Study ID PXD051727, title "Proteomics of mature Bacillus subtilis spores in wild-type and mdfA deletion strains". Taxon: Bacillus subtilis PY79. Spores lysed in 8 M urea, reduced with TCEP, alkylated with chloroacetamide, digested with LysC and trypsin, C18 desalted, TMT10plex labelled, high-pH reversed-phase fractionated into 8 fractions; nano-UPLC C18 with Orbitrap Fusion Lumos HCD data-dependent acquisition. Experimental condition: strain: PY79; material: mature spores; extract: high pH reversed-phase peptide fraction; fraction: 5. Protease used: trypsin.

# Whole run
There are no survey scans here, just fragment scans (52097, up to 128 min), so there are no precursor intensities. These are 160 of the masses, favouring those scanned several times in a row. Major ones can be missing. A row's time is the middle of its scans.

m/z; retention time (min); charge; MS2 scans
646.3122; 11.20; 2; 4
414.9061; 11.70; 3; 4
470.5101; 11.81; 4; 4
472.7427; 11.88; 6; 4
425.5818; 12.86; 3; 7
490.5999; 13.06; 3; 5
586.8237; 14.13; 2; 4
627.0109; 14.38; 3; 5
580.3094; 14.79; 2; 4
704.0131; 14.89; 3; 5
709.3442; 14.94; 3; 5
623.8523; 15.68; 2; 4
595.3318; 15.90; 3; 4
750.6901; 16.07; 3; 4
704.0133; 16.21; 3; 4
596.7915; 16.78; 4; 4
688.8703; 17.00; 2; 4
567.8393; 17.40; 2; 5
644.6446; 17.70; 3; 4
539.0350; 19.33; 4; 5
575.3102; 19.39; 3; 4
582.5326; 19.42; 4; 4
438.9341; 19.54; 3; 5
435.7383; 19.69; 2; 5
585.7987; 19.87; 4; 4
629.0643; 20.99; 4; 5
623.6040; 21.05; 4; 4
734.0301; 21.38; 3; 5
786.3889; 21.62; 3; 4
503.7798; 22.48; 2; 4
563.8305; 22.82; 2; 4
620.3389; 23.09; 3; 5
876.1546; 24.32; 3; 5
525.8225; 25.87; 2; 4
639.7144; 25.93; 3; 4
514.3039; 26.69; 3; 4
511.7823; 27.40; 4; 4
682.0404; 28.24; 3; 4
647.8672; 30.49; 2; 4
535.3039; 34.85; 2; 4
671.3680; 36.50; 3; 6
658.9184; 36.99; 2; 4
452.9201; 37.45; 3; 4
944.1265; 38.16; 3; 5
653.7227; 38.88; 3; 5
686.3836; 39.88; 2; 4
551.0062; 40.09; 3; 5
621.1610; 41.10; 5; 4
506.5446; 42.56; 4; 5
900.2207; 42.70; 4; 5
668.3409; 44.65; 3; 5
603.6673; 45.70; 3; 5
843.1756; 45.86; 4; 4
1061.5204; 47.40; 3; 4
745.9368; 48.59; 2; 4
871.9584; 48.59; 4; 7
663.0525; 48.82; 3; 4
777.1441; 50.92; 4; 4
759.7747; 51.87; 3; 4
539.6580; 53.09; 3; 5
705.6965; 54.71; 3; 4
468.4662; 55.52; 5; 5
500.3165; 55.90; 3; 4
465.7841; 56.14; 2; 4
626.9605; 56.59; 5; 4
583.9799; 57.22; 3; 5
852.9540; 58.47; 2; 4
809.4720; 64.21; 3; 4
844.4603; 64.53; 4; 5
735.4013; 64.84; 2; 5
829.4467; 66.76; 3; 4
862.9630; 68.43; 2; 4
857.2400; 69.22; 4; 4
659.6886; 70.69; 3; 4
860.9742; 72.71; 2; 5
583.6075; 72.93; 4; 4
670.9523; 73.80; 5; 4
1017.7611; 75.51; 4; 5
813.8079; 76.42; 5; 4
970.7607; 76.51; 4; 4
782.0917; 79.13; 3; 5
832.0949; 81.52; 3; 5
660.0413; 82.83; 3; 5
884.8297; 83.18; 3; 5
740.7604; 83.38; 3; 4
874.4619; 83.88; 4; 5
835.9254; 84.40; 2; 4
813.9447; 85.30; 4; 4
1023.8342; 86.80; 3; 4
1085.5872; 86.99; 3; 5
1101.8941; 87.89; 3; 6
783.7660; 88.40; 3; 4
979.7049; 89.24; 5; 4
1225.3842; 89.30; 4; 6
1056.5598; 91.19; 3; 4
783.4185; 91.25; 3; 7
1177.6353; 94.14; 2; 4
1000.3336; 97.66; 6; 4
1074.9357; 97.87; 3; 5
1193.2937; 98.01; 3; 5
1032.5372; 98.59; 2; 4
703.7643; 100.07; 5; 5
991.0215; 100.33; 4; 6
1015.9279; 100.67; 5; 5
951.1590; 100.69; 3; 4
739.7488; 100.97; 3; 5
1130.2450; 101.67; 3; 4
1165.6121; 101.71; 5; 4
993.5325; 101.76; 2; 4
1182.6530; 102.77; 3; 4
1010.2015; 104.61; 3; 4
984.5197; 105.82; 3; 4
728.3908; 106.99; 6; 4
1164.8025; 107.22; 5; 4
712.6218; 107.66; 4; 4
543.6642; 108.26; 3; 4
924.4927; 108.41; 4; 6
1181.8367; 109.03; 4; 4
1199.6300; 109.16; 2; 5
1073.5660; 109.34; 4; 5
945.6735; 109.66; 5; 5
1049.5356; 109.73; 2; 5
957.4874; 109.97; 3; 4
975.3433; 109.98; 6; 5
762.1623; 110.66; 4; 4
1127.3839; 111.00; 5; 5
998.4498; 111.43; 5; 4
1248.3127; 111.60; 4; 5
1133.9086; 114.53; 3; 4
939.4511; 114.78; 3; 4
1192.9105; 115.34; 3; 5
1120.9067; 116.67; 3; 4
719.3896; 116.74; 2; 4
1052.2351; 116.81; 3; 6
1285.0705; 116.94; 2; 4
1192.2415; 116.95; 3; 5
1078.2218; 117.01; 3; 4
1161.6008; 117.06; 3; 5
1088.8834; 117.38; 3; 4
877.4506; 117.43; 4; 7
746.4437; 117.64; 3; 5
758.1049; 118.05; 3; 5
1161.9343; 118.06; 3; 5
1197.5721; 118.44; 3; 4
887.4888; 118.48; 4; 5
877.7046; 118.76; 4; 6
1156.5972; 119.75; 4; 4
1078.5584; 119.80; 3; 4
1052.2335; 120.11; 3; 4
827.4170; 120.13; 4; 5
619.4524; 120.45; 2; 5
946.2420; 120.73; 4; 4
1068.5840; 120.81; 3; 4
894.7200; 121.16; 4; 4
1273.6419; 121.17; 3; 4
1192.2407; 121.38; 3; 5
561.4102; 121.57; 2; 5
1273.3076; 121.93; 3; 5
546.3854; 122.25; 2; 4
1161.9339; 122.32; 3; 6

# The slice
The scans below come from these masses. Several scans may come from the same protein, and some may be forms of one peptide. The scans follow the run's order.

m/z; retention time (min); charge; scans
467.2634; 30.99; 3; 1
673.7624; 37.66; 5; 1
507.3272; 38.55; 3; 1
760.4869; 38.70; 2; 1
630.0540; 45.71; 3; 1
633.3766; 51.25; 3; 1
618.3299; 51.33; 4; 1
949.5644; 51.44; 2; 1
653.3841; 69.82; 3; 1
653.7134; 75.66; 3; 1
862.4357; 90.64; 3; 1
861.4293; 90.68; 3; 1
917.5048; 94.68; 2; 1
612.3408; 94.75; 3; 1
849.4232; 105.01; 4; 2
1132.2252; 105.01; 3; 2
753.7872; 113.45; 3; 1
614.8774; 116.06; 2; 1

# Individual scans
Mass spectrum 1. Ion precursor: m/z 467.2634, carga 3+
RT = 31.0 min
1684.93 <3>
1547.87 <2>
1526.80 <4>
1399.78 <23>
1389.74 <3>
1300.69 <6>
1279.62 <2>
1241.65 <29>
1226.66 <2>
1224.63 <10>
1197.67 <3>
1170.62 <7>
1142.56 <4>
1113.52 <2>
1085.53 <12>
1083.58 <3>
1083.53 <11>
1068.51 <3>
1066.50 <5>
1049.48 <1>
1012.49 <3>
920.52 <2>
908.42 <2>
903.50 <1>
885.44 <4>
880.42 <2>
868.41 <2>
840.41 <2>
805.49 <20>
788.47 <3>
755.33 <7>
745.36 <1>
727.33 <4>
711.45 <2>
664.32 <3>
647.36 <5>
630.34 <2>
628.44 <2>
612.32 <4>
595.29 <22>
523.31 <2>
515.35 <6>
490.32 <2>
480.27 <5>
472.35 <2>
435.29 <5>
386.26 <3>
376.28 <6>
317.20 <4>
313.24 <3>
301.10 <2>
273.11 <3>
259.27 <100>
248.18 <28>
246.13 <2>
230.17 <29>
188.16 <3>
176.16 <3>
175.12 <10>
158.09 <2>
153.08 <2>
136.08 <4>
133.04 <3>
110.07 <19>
Best match: [TMT6plex]-SYN[Deamidated]C[Carbamidomethyl]LK[TMT6plex]R
ID confidence: very strong
Not ruled out: none close
Source protein: DNA-directed RNA polymerase subunit alpha (rpoA, P20429)
Labelled peaks:
- C(cam) immonium, 133.04
- Y immonium, 136.08
- y1-NH3+, 158.09
- y1+, 175.12
- whole tag, 230.17
- b1+, 317.20
- b2+, 480.27
- y2-NH3+, 515.35
- b3+, 595.29
- y3-NH3+, 628.44
- a4+, 727.33
- b4+, 755.33
- y4-NH3+, 788.47
- y4+, 805.49
- a5+, 840.41
- b5+, 868.41
- y5-NH3+, 903.50
- y5+, 920.52
- y6+, 1083.58
- p+, 1399.78

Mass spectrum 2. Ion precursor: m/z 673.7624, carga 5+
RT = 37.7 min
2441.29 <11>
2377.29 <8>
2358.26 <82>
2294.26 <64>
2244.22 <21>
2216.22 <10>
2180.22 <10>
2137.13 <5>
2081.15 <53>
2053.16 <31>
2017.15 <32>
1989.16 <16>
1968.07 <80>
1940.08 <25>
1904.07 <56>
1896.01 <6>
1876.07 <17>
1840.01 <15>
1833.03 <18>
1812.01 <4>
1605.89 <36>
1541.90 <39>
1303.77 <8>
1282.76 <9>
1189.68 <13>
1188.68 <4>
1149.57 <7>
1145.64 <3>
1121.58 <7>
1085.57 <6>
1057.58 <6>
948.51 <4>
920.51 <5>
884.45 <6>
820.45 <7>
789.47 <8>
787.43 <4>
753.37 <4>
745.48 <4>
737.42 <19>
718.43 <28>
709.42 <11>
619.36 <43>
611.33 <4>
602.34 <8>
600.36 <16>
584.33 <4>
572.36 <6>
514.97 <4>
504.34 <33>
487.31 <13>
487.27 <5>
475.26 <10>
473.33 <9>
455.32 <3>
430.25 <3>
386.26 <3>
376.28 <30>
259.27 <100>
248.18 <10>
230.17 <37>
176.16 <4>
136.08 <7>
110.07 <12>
Best match: [TMT6plex]-AEGLHM[Oxidation]QHVK[TMT6plex]PHGALYNM[Oxidation]AAVDQK[TMT6plex]
ID confidence: very strong
Not ruled out: none close
Source protein: 5-oxoprolinase subunit A (pxpA, P42963)
Labelled peaks:
- H immonium, 110.07
- Y immonium, 136.08
- whole tag, 230.17
- y1+, 376.28
- b2+, 430.25
- internal-K[TMT6plex]P, 455.32
- b3+, 487.27
- y2-NH3+, 487.31
- y2+, 504.34
- a4+, 572.36
- b4+, 600.36
- y3-NH3+, 602.34
- y3+, 619.36
- a5+, 709.42
- y4+, 718.43
- b5+, 737.42
- y5+, 789.47
- b6-CH4SO+, 820.45
- b6+, 884.45
- b12++, 920.51
- b7-CH4SO+, 948.51
- b8-CH4SO+, 1085.57
- y8+, 1121.58
- b8+, 1149.57
- b10-CH4SO+, 1541.90
- b10+, 1605.89
- a12+, 1812.01
- b13-CH4SO+, 1833.03
- b12+, 1840.01
- b14-CH4SO+, 1904.07
- a14+, 1940.08
- b14+, 1968.07
- b15-CH4SO+, 2017.15
- a15+, 2053.16
- b15+, 2081.15
- b16-CH4SO+, 2180.22
- y16+, 2216.22
- b16+, 2244.22
- b17-CH4SO+, 2294.26
- b17+, 2358.26
- b18-CH4SO+, 2441.29

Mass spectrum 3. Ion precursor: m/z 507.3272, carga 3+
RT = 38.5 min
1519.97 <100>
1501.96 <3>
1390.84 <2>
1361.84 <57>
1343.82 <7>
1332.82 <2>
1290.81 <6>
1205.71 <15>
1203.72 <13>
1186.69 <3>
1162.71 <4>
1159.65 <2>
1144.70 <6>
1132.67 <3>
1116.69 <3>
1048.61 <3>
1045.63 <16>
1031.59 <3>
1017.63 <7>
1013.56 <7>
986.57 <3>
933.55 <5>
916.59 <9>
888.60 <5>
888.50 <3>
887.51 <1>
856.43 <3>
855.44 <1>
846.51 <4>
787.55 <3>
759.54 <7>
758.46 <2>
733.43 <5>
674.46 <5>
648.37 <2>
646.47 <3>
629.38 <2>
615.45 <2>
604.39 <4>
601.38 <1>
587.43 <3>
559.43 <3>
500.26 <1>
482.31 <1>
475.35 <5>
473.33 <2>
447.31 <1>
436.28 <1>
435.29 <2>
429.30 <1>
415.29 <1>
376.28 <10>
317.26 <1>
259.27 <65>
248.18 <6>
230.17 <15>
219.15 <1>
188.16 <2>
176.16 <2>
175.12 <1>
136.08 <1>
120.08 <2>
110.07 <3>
Best match: [TMT6plex]-K[TMT6plex]SLEEVK[TMT6plex]
ID confidence: very strong
Not ruled out: none close
Source protein: DNA-directed RNA polymerase subunit alpha (rpoA, P20429)
Labelled peaks:
- whole tag, 230.17
- y1+, 376.28
- y2+, 475.35
- a1+, 559.43
- b1+, 587.43
- y3+, 604.39
- a2+, 646.47
- b2+, 674.46
- y4+, 733.43
- b3+, 787.55
- y5+, 846.51
- a4+, 888.60
- b4+, 916.59
- y6+, 933.55
- a5+, 1017.63
- b5+, 1045.63
- b6+, 1144.70
- p+, 1519.97

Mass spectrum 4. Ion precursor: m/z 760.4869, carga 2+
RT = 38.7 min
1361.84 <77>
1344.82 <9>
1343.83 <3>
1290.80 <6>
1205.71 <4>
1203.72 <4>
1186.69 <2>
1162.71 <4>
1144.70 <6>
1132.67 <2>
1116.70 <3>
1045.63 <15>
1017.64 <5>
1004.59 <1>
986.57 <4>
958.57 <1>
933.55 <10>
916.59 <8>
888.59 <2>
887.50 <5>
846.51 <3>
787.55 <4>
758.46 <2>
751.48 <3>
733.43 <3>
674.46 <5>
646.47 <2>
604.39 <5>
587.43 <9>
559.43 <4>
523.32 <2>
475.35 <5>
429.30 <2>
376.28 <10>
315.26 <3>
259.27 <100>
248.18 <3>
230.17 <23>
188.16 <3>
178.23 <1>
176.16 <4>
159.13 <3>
The same neutral mass as scan 3, at another charge and at about the same time. Shared peaks include that scan's b5+, b6+, y1+, y2+, y3+, y4+, y5+ and y6+.
Best match: [TMT6plex]-K[TMT6plex]SLEEVK[TMT6plex]
ID confidence: very strong
Not ruled out: none close
Source protein: DNA-directed RNA polymerase subunit alpha (rpoA, P20429)
Labelled peaks:
- whole tag, 230.17
- y1+, 376.28
- y2+, 475.35
- b5++, 523.32
- a1+, 559.43
- b1+, 587.43
- y3+, 604.39
- a2+, 646.47
- b2+, 674.46
- y4+, 733.43
- p-H2O++, 751.48
- b3+, 787.55
- y5+, 846.51
- a4+, 888.59
- b4+, 916.59
- y6+, 933.55
- a5+, 1017.64
- b5+, 1045.63
- a6+, 1116.70
- b6+, 1144.70

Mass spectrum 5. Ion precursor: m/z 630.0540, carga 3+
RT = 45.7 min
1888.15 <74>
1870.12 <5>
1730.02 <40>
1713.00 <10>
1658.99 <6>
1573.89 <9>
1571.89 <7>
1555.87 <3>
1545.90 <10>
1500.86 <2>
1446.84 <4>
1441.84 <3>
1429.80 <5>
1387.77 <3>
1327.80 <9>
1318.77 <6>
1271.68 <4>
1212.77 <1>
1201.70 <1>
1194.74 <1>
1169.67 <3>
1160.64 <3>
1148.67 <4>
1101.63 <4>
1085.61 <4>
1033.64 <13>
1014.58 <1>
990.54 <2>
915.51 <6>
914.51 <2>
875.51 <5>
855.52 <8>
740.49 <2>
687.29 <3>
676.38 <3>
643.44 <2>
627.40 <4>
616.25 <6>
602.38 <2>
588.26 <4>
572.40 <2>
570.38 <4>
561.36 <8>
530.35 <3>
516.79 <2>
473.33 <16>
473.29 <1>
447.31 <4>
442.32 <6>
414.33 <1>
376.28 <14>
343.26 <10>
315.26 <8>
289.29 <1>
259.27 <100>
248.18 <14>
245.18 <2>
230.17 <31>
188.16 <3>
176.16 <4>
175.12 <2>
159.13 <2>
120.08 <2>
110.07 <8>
Best match: [TMT6plex]-LVQGIDK[TMT6plex]DNAK[TMT6plex]
ID confidence: very strong
Not ruled out: none close
Source protein: Nucleotide-binding protein BSU11020 (yitK, O06746)
Labelled peaks:
- whole tag, 230.17
- a1+, 315.26
- b1+, 343.26
- y1+, 376.28
- a2+, 414.33
- b2+, 442.32
- y2+, 447.31
- y3+, 561.36
- b3+, 570.38
- b4+, 627.40
- y4+, 676.38
- b5+, 740.49
- b6+, 855.52
- y5+, 1033.64
- y6+, 1148.67
- b7+, 1212.77
- y8+, 1318.77
- b8+, 1327.80
- y9-NH3+, 1429.80
- b9+, 1441.84
- y9+, 1446.84
- y10+, 1545.90
- p+, 1888.15

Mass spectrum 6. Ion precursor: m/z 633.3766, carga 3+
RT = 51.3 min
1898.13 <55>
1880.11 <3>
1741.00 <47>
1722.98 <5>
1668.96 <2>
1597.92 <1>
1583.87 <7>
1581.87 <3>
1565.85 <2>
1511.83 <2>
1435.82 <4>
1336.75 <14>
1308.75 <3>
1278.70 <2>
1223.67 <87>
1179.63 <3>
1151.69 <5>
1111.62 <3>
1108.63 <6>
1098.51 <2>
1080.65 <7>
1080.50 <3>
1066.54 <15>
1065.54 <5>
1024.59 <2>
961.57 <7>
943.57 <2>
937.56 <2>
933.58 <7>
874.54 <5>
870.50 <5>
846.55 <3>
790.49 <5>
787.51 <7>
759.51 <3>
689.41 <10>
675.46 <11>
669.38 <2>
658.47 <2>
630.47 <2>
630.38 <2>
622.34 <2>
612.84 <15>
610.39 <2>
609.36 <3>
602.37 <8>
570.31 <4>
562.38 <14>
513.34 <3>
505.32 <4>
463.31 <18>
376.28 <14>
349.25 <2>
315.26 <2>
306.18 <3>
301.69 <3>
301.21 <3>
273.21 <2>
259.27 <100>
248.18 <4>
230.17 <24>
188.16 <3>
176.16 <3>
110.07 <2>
Best match: [TMT6plex]-AK[TMT6plex]ESSFDIVSK[TMT6plex]
ID confidence: very strong
Not ruled out: none close
Source protein: Nucleotide-binding protein BSU11020 (yitK, O06746)
Labelled peaks:
- whole tag, 230.17
- a1+, 273.21
- b1+, 301.21
- y1+, 376.28
- y2+, 463.31
- y3+, 562.38
- a2+, 630.47
- b2+, 658.47
- y4+, 675.46
- a3+, 759.51
- b3+, 787.51
- y5+, 790.49
- a4+, 846.55
- b4+, 874.54
- a5+, 933.58
- y6+, 937.56
- b5-H2O+, 943.57
- b5+, 961.57
- y7+, 1024.59
- y8+, 1111.62
- b7+, 1223.67
- b8+, 1336.75
- b9+, 1435.82
- y10+, 1597.92
- p+, 1898.13

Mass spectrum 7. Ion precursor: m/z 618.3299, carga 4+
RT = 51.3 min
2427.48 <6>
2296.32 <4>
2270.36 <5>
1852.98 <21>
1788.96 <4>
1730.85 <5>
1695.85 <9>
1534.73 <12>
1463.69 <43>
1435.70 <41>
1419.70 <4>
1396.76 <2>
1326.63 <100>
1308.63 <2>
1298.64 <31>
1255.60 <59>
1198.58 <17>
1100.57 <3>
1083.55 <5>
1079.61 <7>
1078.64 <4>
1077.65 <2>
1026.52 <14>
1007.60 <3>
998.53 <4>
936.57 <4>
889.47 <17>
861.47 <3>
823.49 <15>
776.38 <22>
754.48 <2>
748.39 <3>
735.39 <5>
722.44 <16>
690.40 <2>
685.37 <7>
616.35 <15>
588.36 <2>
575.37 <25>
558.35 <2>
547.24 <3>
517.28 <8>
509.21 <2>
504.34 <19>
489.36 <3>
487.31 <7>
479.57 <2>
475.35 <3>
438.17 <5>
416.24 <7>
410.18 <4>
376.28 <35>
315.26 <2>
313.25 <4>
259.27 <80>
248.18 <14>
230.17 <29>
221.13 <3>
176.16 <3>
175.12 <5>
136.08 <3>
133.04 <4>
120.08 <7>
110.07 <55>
Best match: [TMT6plex]-ADTVC[Carbamidomethyl]IHGDGAHALTFAQK[TMT6plex]
ID confidence: very strong
Not ruled out: none close
Source protein: 5-oxoprolinase subunit A (pxpA, P42963)
Labelled peaks:
- H immonium, 110.07
- F immonium, 120.08
- C(cam) immonium, 133.04
- whole tag, 230.17
- y1+, 376.28
- b2+, 416.24
- y2-NH3+, 487.31
- y2+, 504.34
- b3+, 517.28
- y3-NH3+, 558.35
- y3+, 575.37
- a4+, 588.36
- b4+, 616.35
- y11-H2O++, 685.37
- y4+, 722.44
- a5+, 748.39
- b5+, 776.38
- y5+, 823.49
- a6+, 861.47
- b6+, 889.47
- y6+, 936.57
- a7+, 998.53
- y7+, 1007.60
- b7+, 1026.52
- b8+, 1083.55
- b9+, 1198.58
- b10+, 1255.60
- a11+, 1298.64
- b11-H2O+, 1308.63
- b11+, 1326.63
- a12+, 1435.70
- b12+, 1463.69
- b13+, 1534.73
- b15-H2O+, 1730.85

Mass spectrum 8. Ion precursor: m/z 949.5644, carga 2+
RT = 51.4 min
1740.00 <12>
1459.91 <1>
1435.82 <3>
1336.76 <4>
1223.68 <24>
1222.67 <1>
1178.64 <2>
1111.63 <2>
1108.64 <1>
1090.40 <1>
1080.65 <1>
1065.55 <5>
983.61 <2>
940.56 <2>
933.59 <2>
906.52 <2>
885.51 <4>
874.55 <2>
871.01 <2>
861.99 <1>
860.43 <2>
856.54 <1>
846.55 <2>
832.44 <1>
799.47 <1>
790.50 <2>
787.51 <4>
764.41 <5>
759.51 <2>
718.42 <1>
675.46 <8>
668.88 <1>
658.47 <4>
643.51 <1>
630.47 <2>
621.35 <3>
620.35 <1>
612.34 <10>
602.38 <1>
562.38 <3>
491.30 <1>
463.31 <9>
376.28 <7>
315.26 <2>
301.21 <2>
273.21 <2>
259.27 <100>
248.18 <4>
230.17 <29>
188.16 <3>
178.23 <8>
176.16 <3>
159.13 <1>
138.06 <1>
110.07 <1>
Same neutral mass as scan 6, at another charge and at about the same time. Recurring here: that scan's b8+, b9+, y1+, y2+, y3+, y4+, y5+ and y8+.
Best match: [TMT6plex]-AK[TMT6plex]ESSFDIVSK[TMT6plex]
ID confidence: very strong
Not ruled out: none close
Source protein: Nucleotide-binding protein BSU11020 (yitK, O06746)
Labelled peaks:
- whole tag, 230.17
- a1+, 273.21
- b1+, 301.21
- y1+, 376.28
- y2+, 463.31
- y3+, 562.38
- b7++, 612.34
- a2+, 630.47
- b2+, 658.47
- b8++, 668.88
- y4+, 675.46
- b9++, 718.42
- a3+, 759.51
- b3+, 787.51
- y5+, 790.50
- y10++, 799.47
- a4+, 846.55
- b4-H2O+, 856.54
- b4+, 874.55
- p-H2O++, 940.56
- a6+, 1080.65
- b6+, 1108.64
- y8+, 1111.63
- b7+, 1223.68
- b8+, 1336.76
- b9+, 1435.82

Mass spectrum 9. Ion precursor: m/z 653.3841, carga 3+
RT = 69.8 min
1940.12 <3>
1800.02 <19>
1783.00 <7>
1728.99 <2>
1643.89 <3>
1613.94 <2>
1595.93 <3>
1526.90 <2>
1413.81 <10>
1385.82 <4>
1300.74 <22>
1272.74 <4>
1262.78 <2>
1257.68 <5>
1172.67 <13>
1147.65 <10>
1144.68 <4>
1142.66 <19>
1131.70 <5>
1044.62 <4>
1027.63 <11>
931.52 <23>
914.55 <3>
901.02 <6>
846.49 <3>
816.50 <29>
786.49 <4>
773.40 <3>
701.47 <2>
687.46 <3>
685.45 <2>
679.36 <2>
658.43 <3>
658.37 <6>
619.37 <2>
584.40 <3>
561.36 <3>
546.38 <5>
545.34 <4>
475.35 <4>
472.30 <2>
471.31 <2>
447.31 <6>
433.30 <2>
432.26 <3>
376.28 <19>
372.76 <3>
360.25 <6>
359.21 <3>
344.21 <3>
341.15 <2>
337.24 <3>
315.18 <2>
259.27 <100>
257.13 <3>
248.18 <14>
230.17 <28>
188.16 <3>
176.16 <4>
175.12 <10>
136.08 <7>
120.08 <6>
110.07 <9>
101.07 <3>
Best match: [TMT6plex]-NK[TMT6plex]DDLQQIISAVR
ID confidence: very strong
Not ruled out: none close
Source protein: Nucleotide-binding protein BSU11020 (yitK, O06746)
Labelled peaks:
- Q immonium, 101.07
- y1+, 175.12
- whole tag, 230.17
- b1+, 344.21
- y4+, 432.26
- y5+, 545.34
- y6+, 658.43
- b2+, 701.47
- y7+, 786.49
- b3+, 816.50
- y8+, 914.55
- b4+, 931.52
- y9+, 1027.63
- b5+, 1044.62
- y10+, 1142.66
- a6+, 1144.68
- b6+, 1172.67
- y11+, 1257.68
- a7+, 1272.74
- b7+, 1300.74
- a8+, 1385.82
- b8+, 1413.81
- b9+, 1526.90
- b10-H2O+, 1595.93
- b10+, 1613.94

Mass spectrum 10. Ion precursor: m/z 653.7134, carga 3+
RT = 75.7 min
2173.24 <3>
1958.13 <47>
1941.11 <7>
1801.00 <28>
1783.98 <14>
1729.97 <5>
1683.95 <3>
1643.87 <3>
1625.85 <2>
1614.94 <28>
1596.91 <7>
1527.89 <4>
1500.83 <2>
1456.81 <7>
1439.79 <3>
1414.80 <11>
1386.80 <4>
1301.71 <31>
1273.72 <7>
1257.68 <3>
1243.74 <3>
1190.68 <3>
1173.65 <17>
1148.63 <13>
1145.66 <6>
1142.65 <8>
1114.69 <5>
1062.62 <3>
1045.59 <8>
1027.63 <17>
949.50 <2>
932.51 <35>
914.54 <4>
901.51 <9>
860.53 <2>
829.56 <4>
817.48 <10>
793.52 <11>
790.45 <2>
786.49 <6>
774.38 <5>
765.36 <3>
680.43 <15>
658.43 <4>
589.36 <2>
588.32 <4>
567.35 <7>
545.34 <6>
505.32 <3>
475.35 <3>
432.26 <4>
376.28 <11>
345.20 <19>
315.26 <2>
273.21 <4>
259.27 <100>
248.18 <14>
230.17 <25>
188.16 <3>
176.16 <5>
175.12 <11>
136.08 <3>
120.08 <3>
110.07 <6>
Compared with scan 9, this peptide measures about 0.99 Da heavier. Recurring here: scan 9's y4+, y5+, y6+, y7+, y8+, y9+, y10+ and y11+. Shifted by that mass: that scan's b1+ to 345.20, b3+ to 817.48, b4+ to 932.51, b5+ to 1045.59, b6+ to 1173.65.
Best match: [TMT6plex]-N[Deamidated]K[TMT6plex]DDLQQIISAVR
ID confidence: very strong
Not ruled out: none close
Source protein: Nucleotide-binding protein BSU11020 (yitK, O06746)
Labelled peaks:
- y1+, 175.12
- whole tag, 230.17
- b1+, 345.20
- y4+, 432.26
- y5+, 545.34
- internal-K[TMT6plex]DD, 588.32
- y6+, 658.43
- y7+, 786.49
- b3+, 817.48
- y8+, 914.54
- b4+, 932.51
- y9+, 1027.63
- b5+, 1045.59
- y10+, 1142.65
- a6+, 1145.66
- b6+, 1173.65
- y11+, 1257.68
- a7+, 1273.72
- b7+, 1301.71
- a8+, 1386.80
- b8+, 1414.80
- b9+, 1527.89
- b10-H2O+, 1596.91

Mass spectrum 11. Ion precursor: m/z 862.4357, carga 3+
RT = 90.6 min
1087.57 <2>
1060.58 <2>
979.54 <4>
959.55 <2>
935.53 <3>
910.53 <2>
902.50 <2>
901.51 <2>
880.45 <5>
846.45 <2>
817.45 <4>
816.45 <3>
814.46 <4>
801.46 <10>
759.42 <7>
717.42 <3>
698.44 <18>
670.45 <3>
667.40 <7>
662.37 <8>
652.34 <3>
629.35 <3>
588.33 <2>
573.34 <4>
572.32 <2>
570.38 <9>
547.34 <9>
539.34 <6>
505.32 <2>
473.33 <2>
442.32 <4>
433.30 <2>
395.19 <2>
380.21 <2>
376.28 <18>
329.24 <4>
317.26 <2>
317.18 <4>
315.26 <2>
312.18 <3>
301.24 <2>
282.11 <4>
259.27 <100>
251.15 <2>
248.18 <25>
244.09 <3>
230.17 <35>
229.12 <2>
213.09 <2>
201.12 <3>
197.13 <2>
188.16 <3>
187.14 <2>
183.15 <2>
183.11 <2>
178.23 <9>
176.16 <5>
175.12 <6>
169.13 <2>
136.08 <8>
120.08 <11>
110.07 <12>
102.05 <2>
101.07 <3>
Best match: [TMT6plex]-M[Oxidation]FQIDLNC[Carbamidomethyl]DLGESFGAYK[TMT6plex] picked at isotope +3
ID confidence: strong
Not ruled out: none close
Source protein: 5-oxoprolinase subunit A (pxpA, P42963)
Labelled peaks:
- Q immonium, 101.07
- E immonium, 102.05
- F immonium, 120.08
- Y immonium, 136.08
- whole tag, 230.17
- y1+, 376.28
- y2+, 539.34
- b3-CH4SO+, 588.33
- b3+, 652.34
- y4+, 667.40
- y5+, 814.46
- b5-CH4SO+, 816.45
- b5-CH4SO+ iso1, 817.45
- b5+, 880.45
- y6+, 901.51
- y8+, 1087.57

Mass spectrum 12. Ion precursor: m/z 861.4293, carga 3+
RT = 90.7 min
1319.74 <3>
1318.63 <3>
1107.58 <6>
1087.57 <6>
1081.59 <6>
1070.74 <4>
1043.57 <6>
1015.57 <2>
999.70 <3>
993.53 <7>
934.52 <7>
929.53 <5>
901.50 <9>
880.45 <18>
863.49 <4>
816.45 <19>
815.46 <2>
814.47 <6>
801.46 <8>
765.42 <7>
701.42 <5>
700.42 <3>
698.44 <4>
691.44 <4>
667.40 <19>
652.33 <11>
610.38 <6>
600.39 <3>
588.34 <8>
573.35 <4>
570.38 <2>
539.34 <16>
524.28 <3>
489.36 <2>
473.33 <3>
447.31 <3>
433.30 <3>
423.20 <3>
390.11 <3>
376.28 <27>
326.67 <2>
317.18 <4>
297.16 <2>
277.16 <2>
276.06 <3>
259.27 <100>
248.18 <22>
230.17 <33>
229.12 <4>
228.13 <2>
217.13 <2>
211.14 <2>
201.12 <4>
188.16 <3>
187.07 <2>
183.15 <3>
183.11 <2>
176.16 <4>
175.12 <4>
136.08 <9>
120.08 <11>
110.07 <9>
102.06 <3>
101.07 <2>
Best match: [TMT6plex]-M[Oxidation]FQIDLNC[Carbamidomethyl]DLGESFGAYK[TMT6plex]
ID confidence: very strong
Not ruled out: none close
Source protein: 5-oxoprolinase subunit A (pxpA, P42963)
Labelled peaks:
- Q immonium, 101.07
- E immonium, 102.06
- F immonium, 120.08
- Y immonium, 136.08
- whole tag, 230.17
- y1+, 376.28
- internal-NC[Carbamidomethyl]D, 390.11
- b2+, 524.28
- y2+, 539.34
- b3-CH4SO+, 588.34
- y3+, 610.38
- b3+, 652.33
- y4+, 667.40
- b4-CH4SO+, 701.42
- b4+, 765.42
- y5+, 814.47
- b5-CH4SO+, 816.45
- b5+, 880.45
- y6+, 901.50
- b6-CH4SO+, 929.53
- b6+, 993.53
- b7-CH4SO+, 1043.57
- y8+, 1087.57
- b7+, 1107.58
- b9-CH4SO+, 1318.63

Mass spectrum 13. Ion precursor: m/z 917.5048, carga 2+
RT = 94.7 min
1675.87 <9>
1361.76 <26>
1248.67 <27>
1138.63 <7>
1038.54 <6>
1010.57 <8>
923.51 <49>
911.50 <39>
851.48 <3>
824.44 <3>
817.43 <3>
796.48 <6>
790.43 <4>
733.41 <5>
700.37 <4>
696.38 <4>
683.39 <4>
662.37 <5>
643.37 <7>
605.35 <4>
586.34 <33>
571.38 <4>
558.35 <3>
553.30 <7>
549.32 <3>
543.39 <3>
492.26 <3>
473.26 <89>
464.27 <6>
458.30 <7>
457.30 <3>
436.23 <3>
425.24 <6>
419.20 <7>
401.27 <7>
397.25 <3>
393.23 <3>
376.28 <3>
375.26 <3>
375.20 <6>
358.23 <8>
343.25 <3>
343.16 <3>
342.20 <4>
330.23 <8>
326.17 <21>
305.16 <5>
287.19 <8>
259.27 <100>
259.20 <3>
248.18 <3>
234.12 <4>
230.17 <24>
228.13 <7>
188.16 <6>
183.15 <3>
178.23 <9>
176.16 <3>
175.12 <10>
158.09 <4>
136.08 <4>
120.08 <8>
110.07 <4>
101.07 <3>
Best match: [TMT6plex]-GADLPIDVQFINFR
ID confidence: very strong
Not ruled out: none close
Source protein: Nucleotide-binding protein BSU11020 (yitK, O06746)
Labelled peaks:
- Q immonium, 101.07
- F immonium, 120.08
- y1-NH3+, 158.09
- y1+, 175.12
- internal-VQ, 228.13
- whole tag, 230.17
- a1+, 259.20
- b1+, 287.19
- y2-NH3+, 305.16
- internal-DLP, 326.17
- a2+, 330.23
- internal-DVQ, 343.16
- b2+, 358.23
- internal-VQF, 375.20
- y3-NH3+, 419.20
- internal-PIDV, 425.24
- y3+, 436.23
- b3+, 473.26
- y4+, 549.32
- internal-PIDVQ, 553.30
- a4+, 558.35
- b4+, 586.34
- b5+, 683.39
- y5+, 696.38
- internal-PIDVQF, 700.37
- b6+, 796.48
- y6+, 824.44
- b7+, 911.50
- y7+, 923.51
- b8+, 1010.57
- y8+, 1038.54
- b9+, 1138.63
- y10+, 1248.67
- y11+, 1361.76

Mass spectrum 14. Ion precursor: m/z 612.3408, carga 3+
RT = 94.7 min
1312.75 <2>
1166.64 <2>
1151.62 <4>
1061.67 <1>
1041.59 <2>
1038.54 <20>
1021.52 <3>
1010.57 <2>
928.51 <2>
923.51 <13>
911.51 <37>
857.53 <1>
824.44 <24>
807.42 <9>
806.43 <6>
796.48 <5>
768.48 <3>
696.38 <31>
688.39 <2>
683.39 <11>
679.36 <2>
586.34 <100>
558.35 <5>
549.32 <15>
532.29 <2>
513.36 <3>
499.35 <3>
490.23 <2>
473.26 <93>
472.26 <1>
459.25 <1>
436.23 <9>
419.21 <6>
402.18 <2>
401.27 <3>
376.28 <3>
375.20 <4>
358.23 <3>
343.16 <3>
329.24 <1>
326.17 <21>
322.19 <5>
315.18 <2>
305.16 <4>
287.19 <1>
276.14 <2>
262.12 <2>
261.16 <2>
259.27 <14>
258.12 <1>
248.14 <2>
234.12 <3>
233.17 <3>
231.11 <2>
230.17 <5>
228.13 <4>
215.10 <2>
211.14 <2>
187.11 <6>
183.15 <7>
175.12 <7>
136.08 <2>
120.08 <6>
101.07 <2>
Best match: [TMT6plex]-GADLPIDVQFINFR picked at isotope +1
ID confidence: very strong
Not ruled out: none close
Source protein: Nucleotide-binding protein BSU11020 (yitK, O06746)
Labelled peaks:
- Q immonium, 101.07
- F immonium, 120.08
- y1+, 175.12
- internal-LP-CO, 183.15
- internal-DV-CO, 187.11
- internal-LP, 211.14
- internal-DV, 215.10
- internal-VQ, 228.13
- whole tag, 230.17
- internal-FI-CO, 233.17
- internal-NF-CO, 234.12
- internal-QF-CO, 248.14
- internal-FI, 261.16
- internal-NF, 262.12
- internal-QF, 276.14
- b1+, 287.19
- y2-NH3+, 305.16
- y2+, 322.19
- internal-DLP, 326.17
- internal-DVQ, 343.16
- b2+, 358.23
- internal-VQF, 375.20
- y3-NH3+, 419.21
- y3+, 436.23
- b3+, 473.26
- internal-DVQF, 490.23
- y4-NH3+, 532.29
- y4+, 549.32
- a4+, 558.35
- b4+, 586.34
- y5-NH3+, 679.36
- b5+, 683.39
- y5+, 696.38
- a6+, 768.48
- b6+, 796.48
- y6-NH3+, 807.42
- y6+, 824.44
- b7+, 911.51
- y7+, 923.51
- b8+, 1010.57
- y8-NH3+, 1021.52
- y8+, 1038.54
- y9+, 1151.62

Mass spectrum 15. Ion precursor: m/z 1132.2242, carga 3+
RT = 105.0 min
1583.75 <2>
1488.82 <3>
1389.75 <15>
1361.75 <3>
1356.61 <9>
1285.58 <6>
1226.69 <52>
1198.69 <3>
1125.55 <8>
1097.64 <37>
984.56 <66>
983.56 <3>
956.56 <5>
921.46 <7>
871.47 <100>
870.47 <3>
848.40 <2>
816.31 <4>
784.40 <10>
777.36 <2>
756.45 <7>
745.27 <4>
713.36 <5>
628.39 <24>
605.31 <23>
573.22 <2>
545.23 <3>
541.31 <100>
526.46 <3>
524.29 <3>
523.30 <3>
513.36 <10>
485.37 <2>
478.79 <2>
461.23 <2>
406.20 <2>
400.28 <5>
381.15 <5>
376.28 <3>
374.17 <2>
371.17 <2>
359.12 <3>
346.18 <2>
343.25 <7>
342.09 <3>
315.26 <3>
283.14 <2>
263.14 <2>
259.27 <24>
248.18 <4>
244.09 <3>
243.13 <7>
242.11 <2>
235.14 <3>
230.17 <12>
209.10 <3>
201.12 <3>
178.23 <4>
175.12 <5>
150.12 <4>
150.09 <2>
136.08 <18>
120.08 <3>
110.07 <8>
Best match: [TMT6plex]-IGLDQDILEYVTSANIAC[Carbamidomethyl]GFHAGDPSVM[Oxidation]R
ID confidence: very strong
Not ruled out: none close
Source protein: 5-oxoprolinase subunit A (pxpA, P42963)
Labelled peaks:
- H immonium, 110.07
- F immonium, 120.08
- Y immonium, 136.08
- y1+, 175.12
- internal-VT, 201.12
- internal-HA, 209.10
- whole tag, 230.17
- internal-YV-CO, 235.14
- internal-LE, 243.13
- internal-DQ, 244.09
- internal-YV, 263.14
- a1+, 315.26
- b1+, 343.25
- internal-DQD, 359.12
- internal-TSAN, 374.17
- internal-HAGD, 381.15
- b2+, 400.28
- internal-LEY, 406.20
- a3+, 485.37
- b3+, 513.36
- y5-CH4SO+, 541.31
- y5+, 605.31
- b4+, 628.39
- y7-CH4SO+, 713.36
- b5+, 756.45
- y7+, 777.36
- y8-CH4SO+, 784.40
- y8+, 848.40
- b6+, 871.47
- y9-CH4SO+, 921.46
- a7+, 956.56
- b7+, 984.56
- b8+, 1097.64
- y11-CH4SO+, 1125.55
- a9+, 1198.69
- b9+, 1226.69
- y12-CH4SO+, 1285.58
- y13-CH4SO+, 1356.61
- a10+, 1361.75
- b10+, 1389.75
- b11+, 1488.82
- y15-CH4SO+, 1583.75

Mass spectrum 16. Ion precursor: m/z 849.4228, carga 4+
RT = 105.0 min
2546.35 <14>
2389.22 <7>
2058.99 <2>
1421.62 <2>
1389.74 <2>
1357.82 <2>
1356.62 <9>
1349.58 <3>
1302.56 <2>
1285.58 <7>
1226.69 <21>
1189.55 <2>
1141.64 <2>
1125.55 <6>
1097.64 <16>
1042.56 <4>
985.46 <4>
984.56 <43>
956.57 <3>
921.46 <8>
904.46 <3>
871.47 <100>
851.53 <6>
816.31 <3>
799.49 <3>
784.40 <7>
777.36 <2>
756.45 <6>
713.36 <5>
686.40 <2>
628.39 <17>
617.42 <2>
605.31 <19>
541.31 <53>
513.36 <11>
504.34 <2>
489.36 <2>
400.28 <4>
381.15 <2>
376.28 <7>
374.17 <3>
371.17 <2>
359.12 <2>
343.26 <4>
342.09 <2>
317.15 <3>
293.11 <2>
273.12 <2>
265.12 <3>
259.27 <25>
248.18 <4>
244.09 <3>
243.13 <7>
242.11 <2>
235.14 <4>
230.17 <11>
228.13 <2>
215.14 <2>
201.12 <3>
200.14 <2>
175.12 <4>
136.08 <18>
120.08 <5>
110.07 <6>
The same neutral mass as scan 15, in a different charge state and at about the same time. Shared peaks include scan 15's b6+, b7+, b8+, b9+, b10+, y1+, y5+ and y7+.
Best match: [TMT6plex]-IGLDQDILEYVTSANIAC[Carbamidomethyl]GFHAGDPSVM[Oxidation]R
ID confidence: very strong
Not ruled out: none close
Source protein: 5-oxoprolinase subunit A (pxpA, P42963)
Labelled peaks:
- H immonium, 110.07
- F immonium, 120.08
- Y immonium, 136.08
- y1+, 175.12
- internal-NI-CO, 200.14
- internal-VT, 201.12
- internal-LE-CO, 215.14
- internal-NI, 228.13
- whole tag, 230.17
- internal-LE, 243.13
- internal-DQ, 244.09
- internal-EY-CO, 265.12
- internal-SAN, 273.12
- internal-EY, 293.11
- b1+, 343.26
- internal-DQD, 359.12
- internal-TSAN, 374.17
- internal-HAGD, 381.15
- b2+, 400.28
- b3+, 513.36
- y5-CH4SO+, 541.31
- y5+, 605.31
- b4+, 628.39
- y7-CH4SO+, 713.36
- b5+, 756.45
- y7+, 777.36
- y8-CH4SO+, 784.40
- b6+, 871.47
- y9-CH4SO+, 921.46
- a7+, 956.57
- b7+, 984.56
- y9+, 985.46
- b8+, 1097.64
- y11-CH4SO+, 1125.55
- y11+, 1189.55
- b9+, 1226.69
- y12-CH4SO+, 1285.58
- y12+, 1349.58
- y13-CH4SO+, 1356.62
- b10+, 1389.74

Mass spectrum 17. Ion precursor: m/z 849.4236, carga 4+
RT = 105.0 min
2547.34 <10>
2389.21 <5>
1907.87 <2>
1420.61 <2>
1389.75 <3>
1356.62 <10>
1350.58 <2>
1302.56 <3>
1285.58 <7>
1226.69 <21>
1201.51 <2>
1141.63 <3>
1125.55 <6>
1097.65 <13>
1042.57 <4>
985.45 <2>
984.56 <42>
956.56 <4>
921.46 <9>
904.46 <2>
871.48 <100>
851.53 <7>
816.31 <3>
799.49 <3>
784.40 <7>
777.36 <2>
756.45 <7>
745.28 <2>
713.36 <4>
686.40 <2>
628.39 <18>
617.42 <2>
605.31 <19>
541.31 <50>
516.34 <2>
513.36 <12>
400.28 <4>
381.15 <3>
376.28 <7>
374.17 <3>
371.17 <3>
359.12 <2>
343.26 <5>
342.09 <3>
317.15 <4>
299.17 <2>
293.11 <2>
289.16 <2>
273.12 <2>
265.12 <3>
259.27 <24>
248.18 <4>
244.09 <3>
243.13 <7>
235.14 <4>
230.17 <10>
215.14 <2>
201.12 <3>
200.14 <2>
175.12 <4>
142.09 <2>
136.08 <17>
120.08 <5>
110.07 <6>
The same precursor as scan 16 and at about the same time. Recurring here: scan 16's b7+, b8+, b9+, b10+, y1+, y5+, y7+ and y9+.
Best match: [TMT6plex]-IGLDQDILEYVTSANIAC[Carbamidomethyl]GFHAGDPSVM[Oxidation]R
ID confidence: very strong
Not ruled out: none close
Source protein: 5-oxoprolinase subunit A (pxpA, P42963)
Labelled peaks:
- H immonium, 110.07
- F immonium, 120.08
- Y immonium, 136.08
- y1+, 175.12
- internal-VT, 201.12
- internal-LE-CO, 215.14
- whole tag, 230.17
- internal-LE, 243.13
- internal-DQ, 244.09
- internal-EY-CO, 265.12
- internal-SAN, 273.12
- internal-EY, 293.11
- internal-ANI, 299.17
- b1+, 343.26
- internal-DQD, 359.12
- internal-TSAN, 374.17
- internal-HAGD, 381.15
- b2+, 400.28
- b3+, 513.36
- y5-CH4SO+, 541.31
- y5+, 605.31
- b4+, 628.39
- y7-CH4SO+, 713.36
- b5+, 756.45
- y7+, 777.36
- y8-CH4SO+, 784.40
- b6+, 871.48
- y9-CH4SO+, 921.46
- a7+, 956.56
- b7+, 984.56
- y9+, 985.45
- b8+, 1097.65
- y11-CH4SO+, 1125.55
- b9+, 1226.69
- y12-CH4SO+, 1285.58
- y13-CH4SO+, 1356.62
- b10+, 1389.75
- y13+, 1420.61

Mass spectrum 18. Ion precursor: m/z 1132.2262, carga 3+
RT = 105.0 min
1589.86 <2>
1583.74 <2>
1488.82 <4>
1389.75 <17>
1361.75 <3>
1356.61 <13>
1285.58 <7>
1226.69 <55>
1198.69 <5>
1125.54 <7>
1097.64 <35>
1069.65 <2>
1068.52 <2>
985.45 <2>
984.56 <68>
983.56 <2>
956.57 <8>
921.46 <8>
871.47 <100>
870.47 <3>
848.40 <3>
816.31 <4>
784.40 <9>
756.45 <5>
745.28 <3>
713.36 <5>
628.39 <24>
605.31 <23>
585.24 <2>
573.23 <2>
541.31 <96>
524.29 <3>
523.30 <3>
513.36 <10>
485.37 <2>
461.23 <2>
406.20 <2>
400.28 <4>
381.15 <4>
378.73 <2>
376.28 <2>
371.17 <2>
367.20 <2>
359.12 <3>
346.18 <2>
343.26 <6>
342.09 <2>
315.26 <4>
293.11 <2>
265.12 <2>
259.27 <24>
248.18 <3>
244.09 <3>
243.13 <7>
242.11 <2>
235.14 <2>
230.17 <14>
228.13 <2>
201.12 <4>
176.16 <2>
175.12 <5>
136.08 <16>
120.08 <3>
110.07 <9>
Same neutral mass as scan 16, at another charge and at about the same time. Shared peaks include scan 16's b6+, b7+, b8+, b9+, b10+, y1+, y5+ and y9+.
Best match: [TMT6plex]-IGLDQDILEYVTSANIAC[Carbamidomethyl]GFHAGDPSVM[Oxidation]R
ID confidence: very strong
Not ruled out: none close
Source protein: 5-oxoprolinase subunit A (pxpA, P42963)
Labelled peaks:
- H immonium, 110.07
- F immonium, 120.08
- Y immonium, 136.08
- y1+, 175.12
- internal-VT, 201.12
- internal-NI, 228.13
- whole tag, 230.17
- internal-LE, 243.13
- internal-DQ, 244.09
- internal-EY-CO, 265.12
- internal-EY, 293.11
- a1+, 315.26
- b1+, 343.26
- internal-DQD, 359.12
- internal-HAGD, 381.15
- b2+, 400.28
- internal-LEY, 406.20
- a3+, 485.37
- b3+, 513.36
- y5-CH4SO+, 541.31
- y5+, 605.31
- b4+, 628.39
- y7-CH4SO+, 713.36
- b5+, 756.45
- y8-CH4SO+, 784.40
- y8+, 848.40
- b6+, 871.47
- y9-CH4SO+, 921.46
- a7+, 956.57
- b7+, 984.56
- y9+, 985.45
- y10-CH4SO+, 1068.52
- a8+, 1069.65
- b8+, 1097.64
- y11-CH4SO+, 1125.54
- a9+, 1198.69
- b9+, 1226.69
- y12-CH4SO+, 1285.58
- y13-CH4SO+, 1356.61
- a10+, 1361.75
- b10+, 1389.75
- b11+, 1488.82
- y15-CH4SO+, 1583.74
- b12+, 1589.86

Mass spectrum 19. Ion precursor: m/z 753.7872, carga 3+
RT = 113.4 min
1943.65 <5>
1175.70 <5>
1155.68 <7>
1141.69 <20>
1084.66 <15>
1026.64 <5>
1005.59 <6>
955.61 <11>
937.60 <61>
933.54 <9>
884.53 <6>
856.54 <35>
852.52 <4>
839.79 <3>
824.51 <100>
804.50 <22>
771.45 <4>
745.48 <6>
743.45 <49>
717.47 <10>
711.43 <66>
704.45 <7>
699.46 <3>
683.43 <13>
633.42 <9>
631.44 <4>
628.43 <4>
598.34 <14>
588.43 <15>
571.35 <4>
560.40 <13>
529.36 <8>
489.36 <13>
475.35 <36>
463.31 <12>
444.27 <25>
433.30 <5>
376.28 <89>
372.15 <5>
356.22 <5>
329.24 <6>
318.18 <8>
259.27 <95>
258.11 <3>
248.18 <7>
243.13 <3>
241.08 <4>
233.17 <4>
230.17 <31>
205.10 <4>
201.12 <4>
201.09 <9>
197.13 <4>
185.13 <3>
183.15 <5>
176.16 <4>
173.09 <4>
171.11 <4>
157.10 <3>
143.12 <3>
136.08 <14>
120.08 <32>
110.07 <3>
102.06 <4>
Best match: [TMT6plex]-VDPGLILFGLAESELVK[TMT6plex] picked at isotope +1
ID confidence: very strong
Not ruled out: none close
Source protein: 5-oxoprolinase subunit A (pxpA, P42963)
Labelled peaks:
- E immonium, 102.06
- F immonium, 120.08
- internal-GL-CO, 143.12
- internal-GL, 171.11
- internal-AE-CO, 173.09
- internal-LA, 185.13
- internal-AE, 201.09
- internal-FG, 205.10
- whole tag, 230.17
- internal-EL, 243.13
- internal-LFG, 318.18
- b1+, 329.24
- y1+, 376.28
- b2+, 444.27
- y2+, 475.35
- y3+, 588.43
- b4+, 598.34
- a5+, 683.43
- y4-H2O+, 699.46
- b5+, 711.43
- y4+, 717.47
- y5+, 804.50
- b6+, 824.51
- y6+, 933.54
- b7+, 937.60
- b8+, 1084.66
- b9+, 1141.69

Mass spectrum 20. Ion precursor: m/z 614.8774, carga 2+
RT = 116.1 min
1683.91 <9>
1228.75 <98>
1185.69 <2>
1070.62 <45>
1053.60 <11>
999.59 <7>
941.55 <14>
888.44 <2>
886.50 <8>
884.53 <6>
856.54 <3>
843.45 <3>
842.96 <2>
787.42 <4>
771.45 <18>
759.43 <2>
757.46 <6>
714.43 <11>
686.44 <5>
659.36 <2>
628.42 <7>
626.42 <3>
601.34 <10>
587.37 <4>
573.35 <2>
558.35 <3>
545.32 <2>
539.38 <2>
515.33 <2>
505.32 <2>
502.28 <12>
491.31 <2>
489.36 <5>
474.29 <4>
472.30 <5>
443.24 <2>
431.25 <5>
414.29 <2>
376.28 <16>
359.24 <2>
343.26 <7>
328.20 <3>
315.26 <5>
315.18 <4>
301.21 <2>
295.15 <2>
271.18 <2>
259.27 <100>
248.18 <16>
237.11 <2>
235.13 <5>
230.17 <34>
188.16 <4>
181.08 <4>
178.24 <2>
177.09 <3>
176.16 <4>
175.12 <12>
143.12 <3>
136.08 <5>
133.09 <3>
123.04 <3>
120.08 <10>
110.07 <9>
Best match: [TMT6plex]-LEELGLGLR
ID confidence: very strong
Not ruled out: none close
Source protein: DNA-directed RNA polymerase subunit alpha (rpoA, P20429)
Labelled peaks:
- y1+, 175.12
- whole tag, 230.17
- y2-NH3+, 271.18
- a1+, 315.26
- y3-NH3+, 328.20
- b1+, 343.26
- b2+, 472.30
- y5+, 515.33
- a3+, 573.35
- b3+, 601.34
- y6+, 628.42
- b4+, 714.43
- y7+, 757.46
- b5+, 771.45
- a6+, 856.54
- b6+, 884.53
- y8+, 886.50
- b7+, 941.55
- p+, 1228.75

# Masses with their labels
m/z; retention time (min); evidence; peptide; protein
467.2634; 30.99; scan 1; [TMT6plex]-SYN[Deamidated]C[Carbamidomethyl]LK[TMT6plex]R; rpoA
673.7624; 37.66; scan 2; [TMT6plex]-AEGLHM[Oxidation]QHVK[TMT6plex]PHGALYNM[Oxidation]AAVDQK[TMT6plex]; pxpA
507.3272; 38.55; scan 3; [TMT6plex]-K[TMT6plex]SLEEVK[TMT6plex]; rpoA
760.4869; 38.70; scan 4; [TMT6plex]-K[TMT6plex]SLEEVK[TMT6plex]; rpoA
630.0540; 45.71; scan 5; [TMT6plex]-LVQGIDK[TMT6plex]DNAK[TMT6plex]; yitK
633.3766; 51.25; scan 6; [TMT6plex]-AK[TMT6plex]ESSFDIVSK[TMT6plex]; yitK
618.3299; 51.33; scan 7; [TMT6plex]-ADTVC[Carbamidomethyl]IHGDGAHALTFAQK[TMT6plex]; pxpA
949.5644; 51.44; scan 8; [TMT6plex]-AK[TMT6plex]ESSFDIVSK[TMT6plex]; yitK
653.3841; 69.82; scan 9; [TMT6plex]-NK[TMT6plex]DDLQQIISAVR; yitK
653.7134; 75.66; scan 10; [TMT6plex]-N[Deamidated]K[TMT6plex]DDLQQIISAVR; yitK
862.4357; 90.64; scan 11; [TMT6plex]-M[Oxidation]FQIDLNC[Carbamidomethyl]DLGESFGAYK[TMT6plex] picked at isotope +3; pxpA
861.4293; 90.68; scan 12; [TMT6plex]-M[Oxidation]FQIDLNC[Carbamidomethyl]DLGESFGAYK[TMT6plex]; pxpA
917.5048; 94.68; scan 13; [TMT6plex]-GADLPIDVQFINFR; yitK
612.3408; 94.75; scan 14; [TMT6plex]-GADLPIDVQFINFR picked at isotope +1; yitK
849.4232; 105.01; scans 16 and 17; [TMT6plex]-IGLDQDILEYVTSANIAC[Carbamidomethyl]GFHAGDPSVM[Oxidation]R; pxpA
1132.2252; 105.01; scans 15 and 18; [TMT6plex]-IGLDQDILEYVTSANIAC[Carbamidomethyl]GFHAGDPSVM[Oxidation]R; pxpA
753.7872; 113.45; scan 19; [TMT6plex]-VDPGLILFGLAESELVK[TMT6plex] picked at isotope +1; pxpA
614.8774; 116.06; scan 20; [TMT6plex]-LEELGLGLR; rpoA

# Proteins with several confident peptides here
- Scans 1, 3, 4 and 20: 3 peptides of DNA-directed RNA polymerase subunit alpha (rpoA, P20429). These scans cover residues 262-268, 294-300 and 303-311 of its 314 residues.
- Scans 2, 7, 11, 12, 15, 16, 17, 18 and 19: 5 peptides of 5-oxoprolinase subunit A (pxpA, P42963). These scans cover residues 1-47, 101-124, 136-152 and 218-236 of its 257 residues.
- Scans 5, 6, 8, 9, 10, 13 and 14: 4 peptides of Nucleotide-binding protein BSU11020 (yitK, O06746). These scans cover residues 2-12, 99-109 and 137-163 of its 163 residues.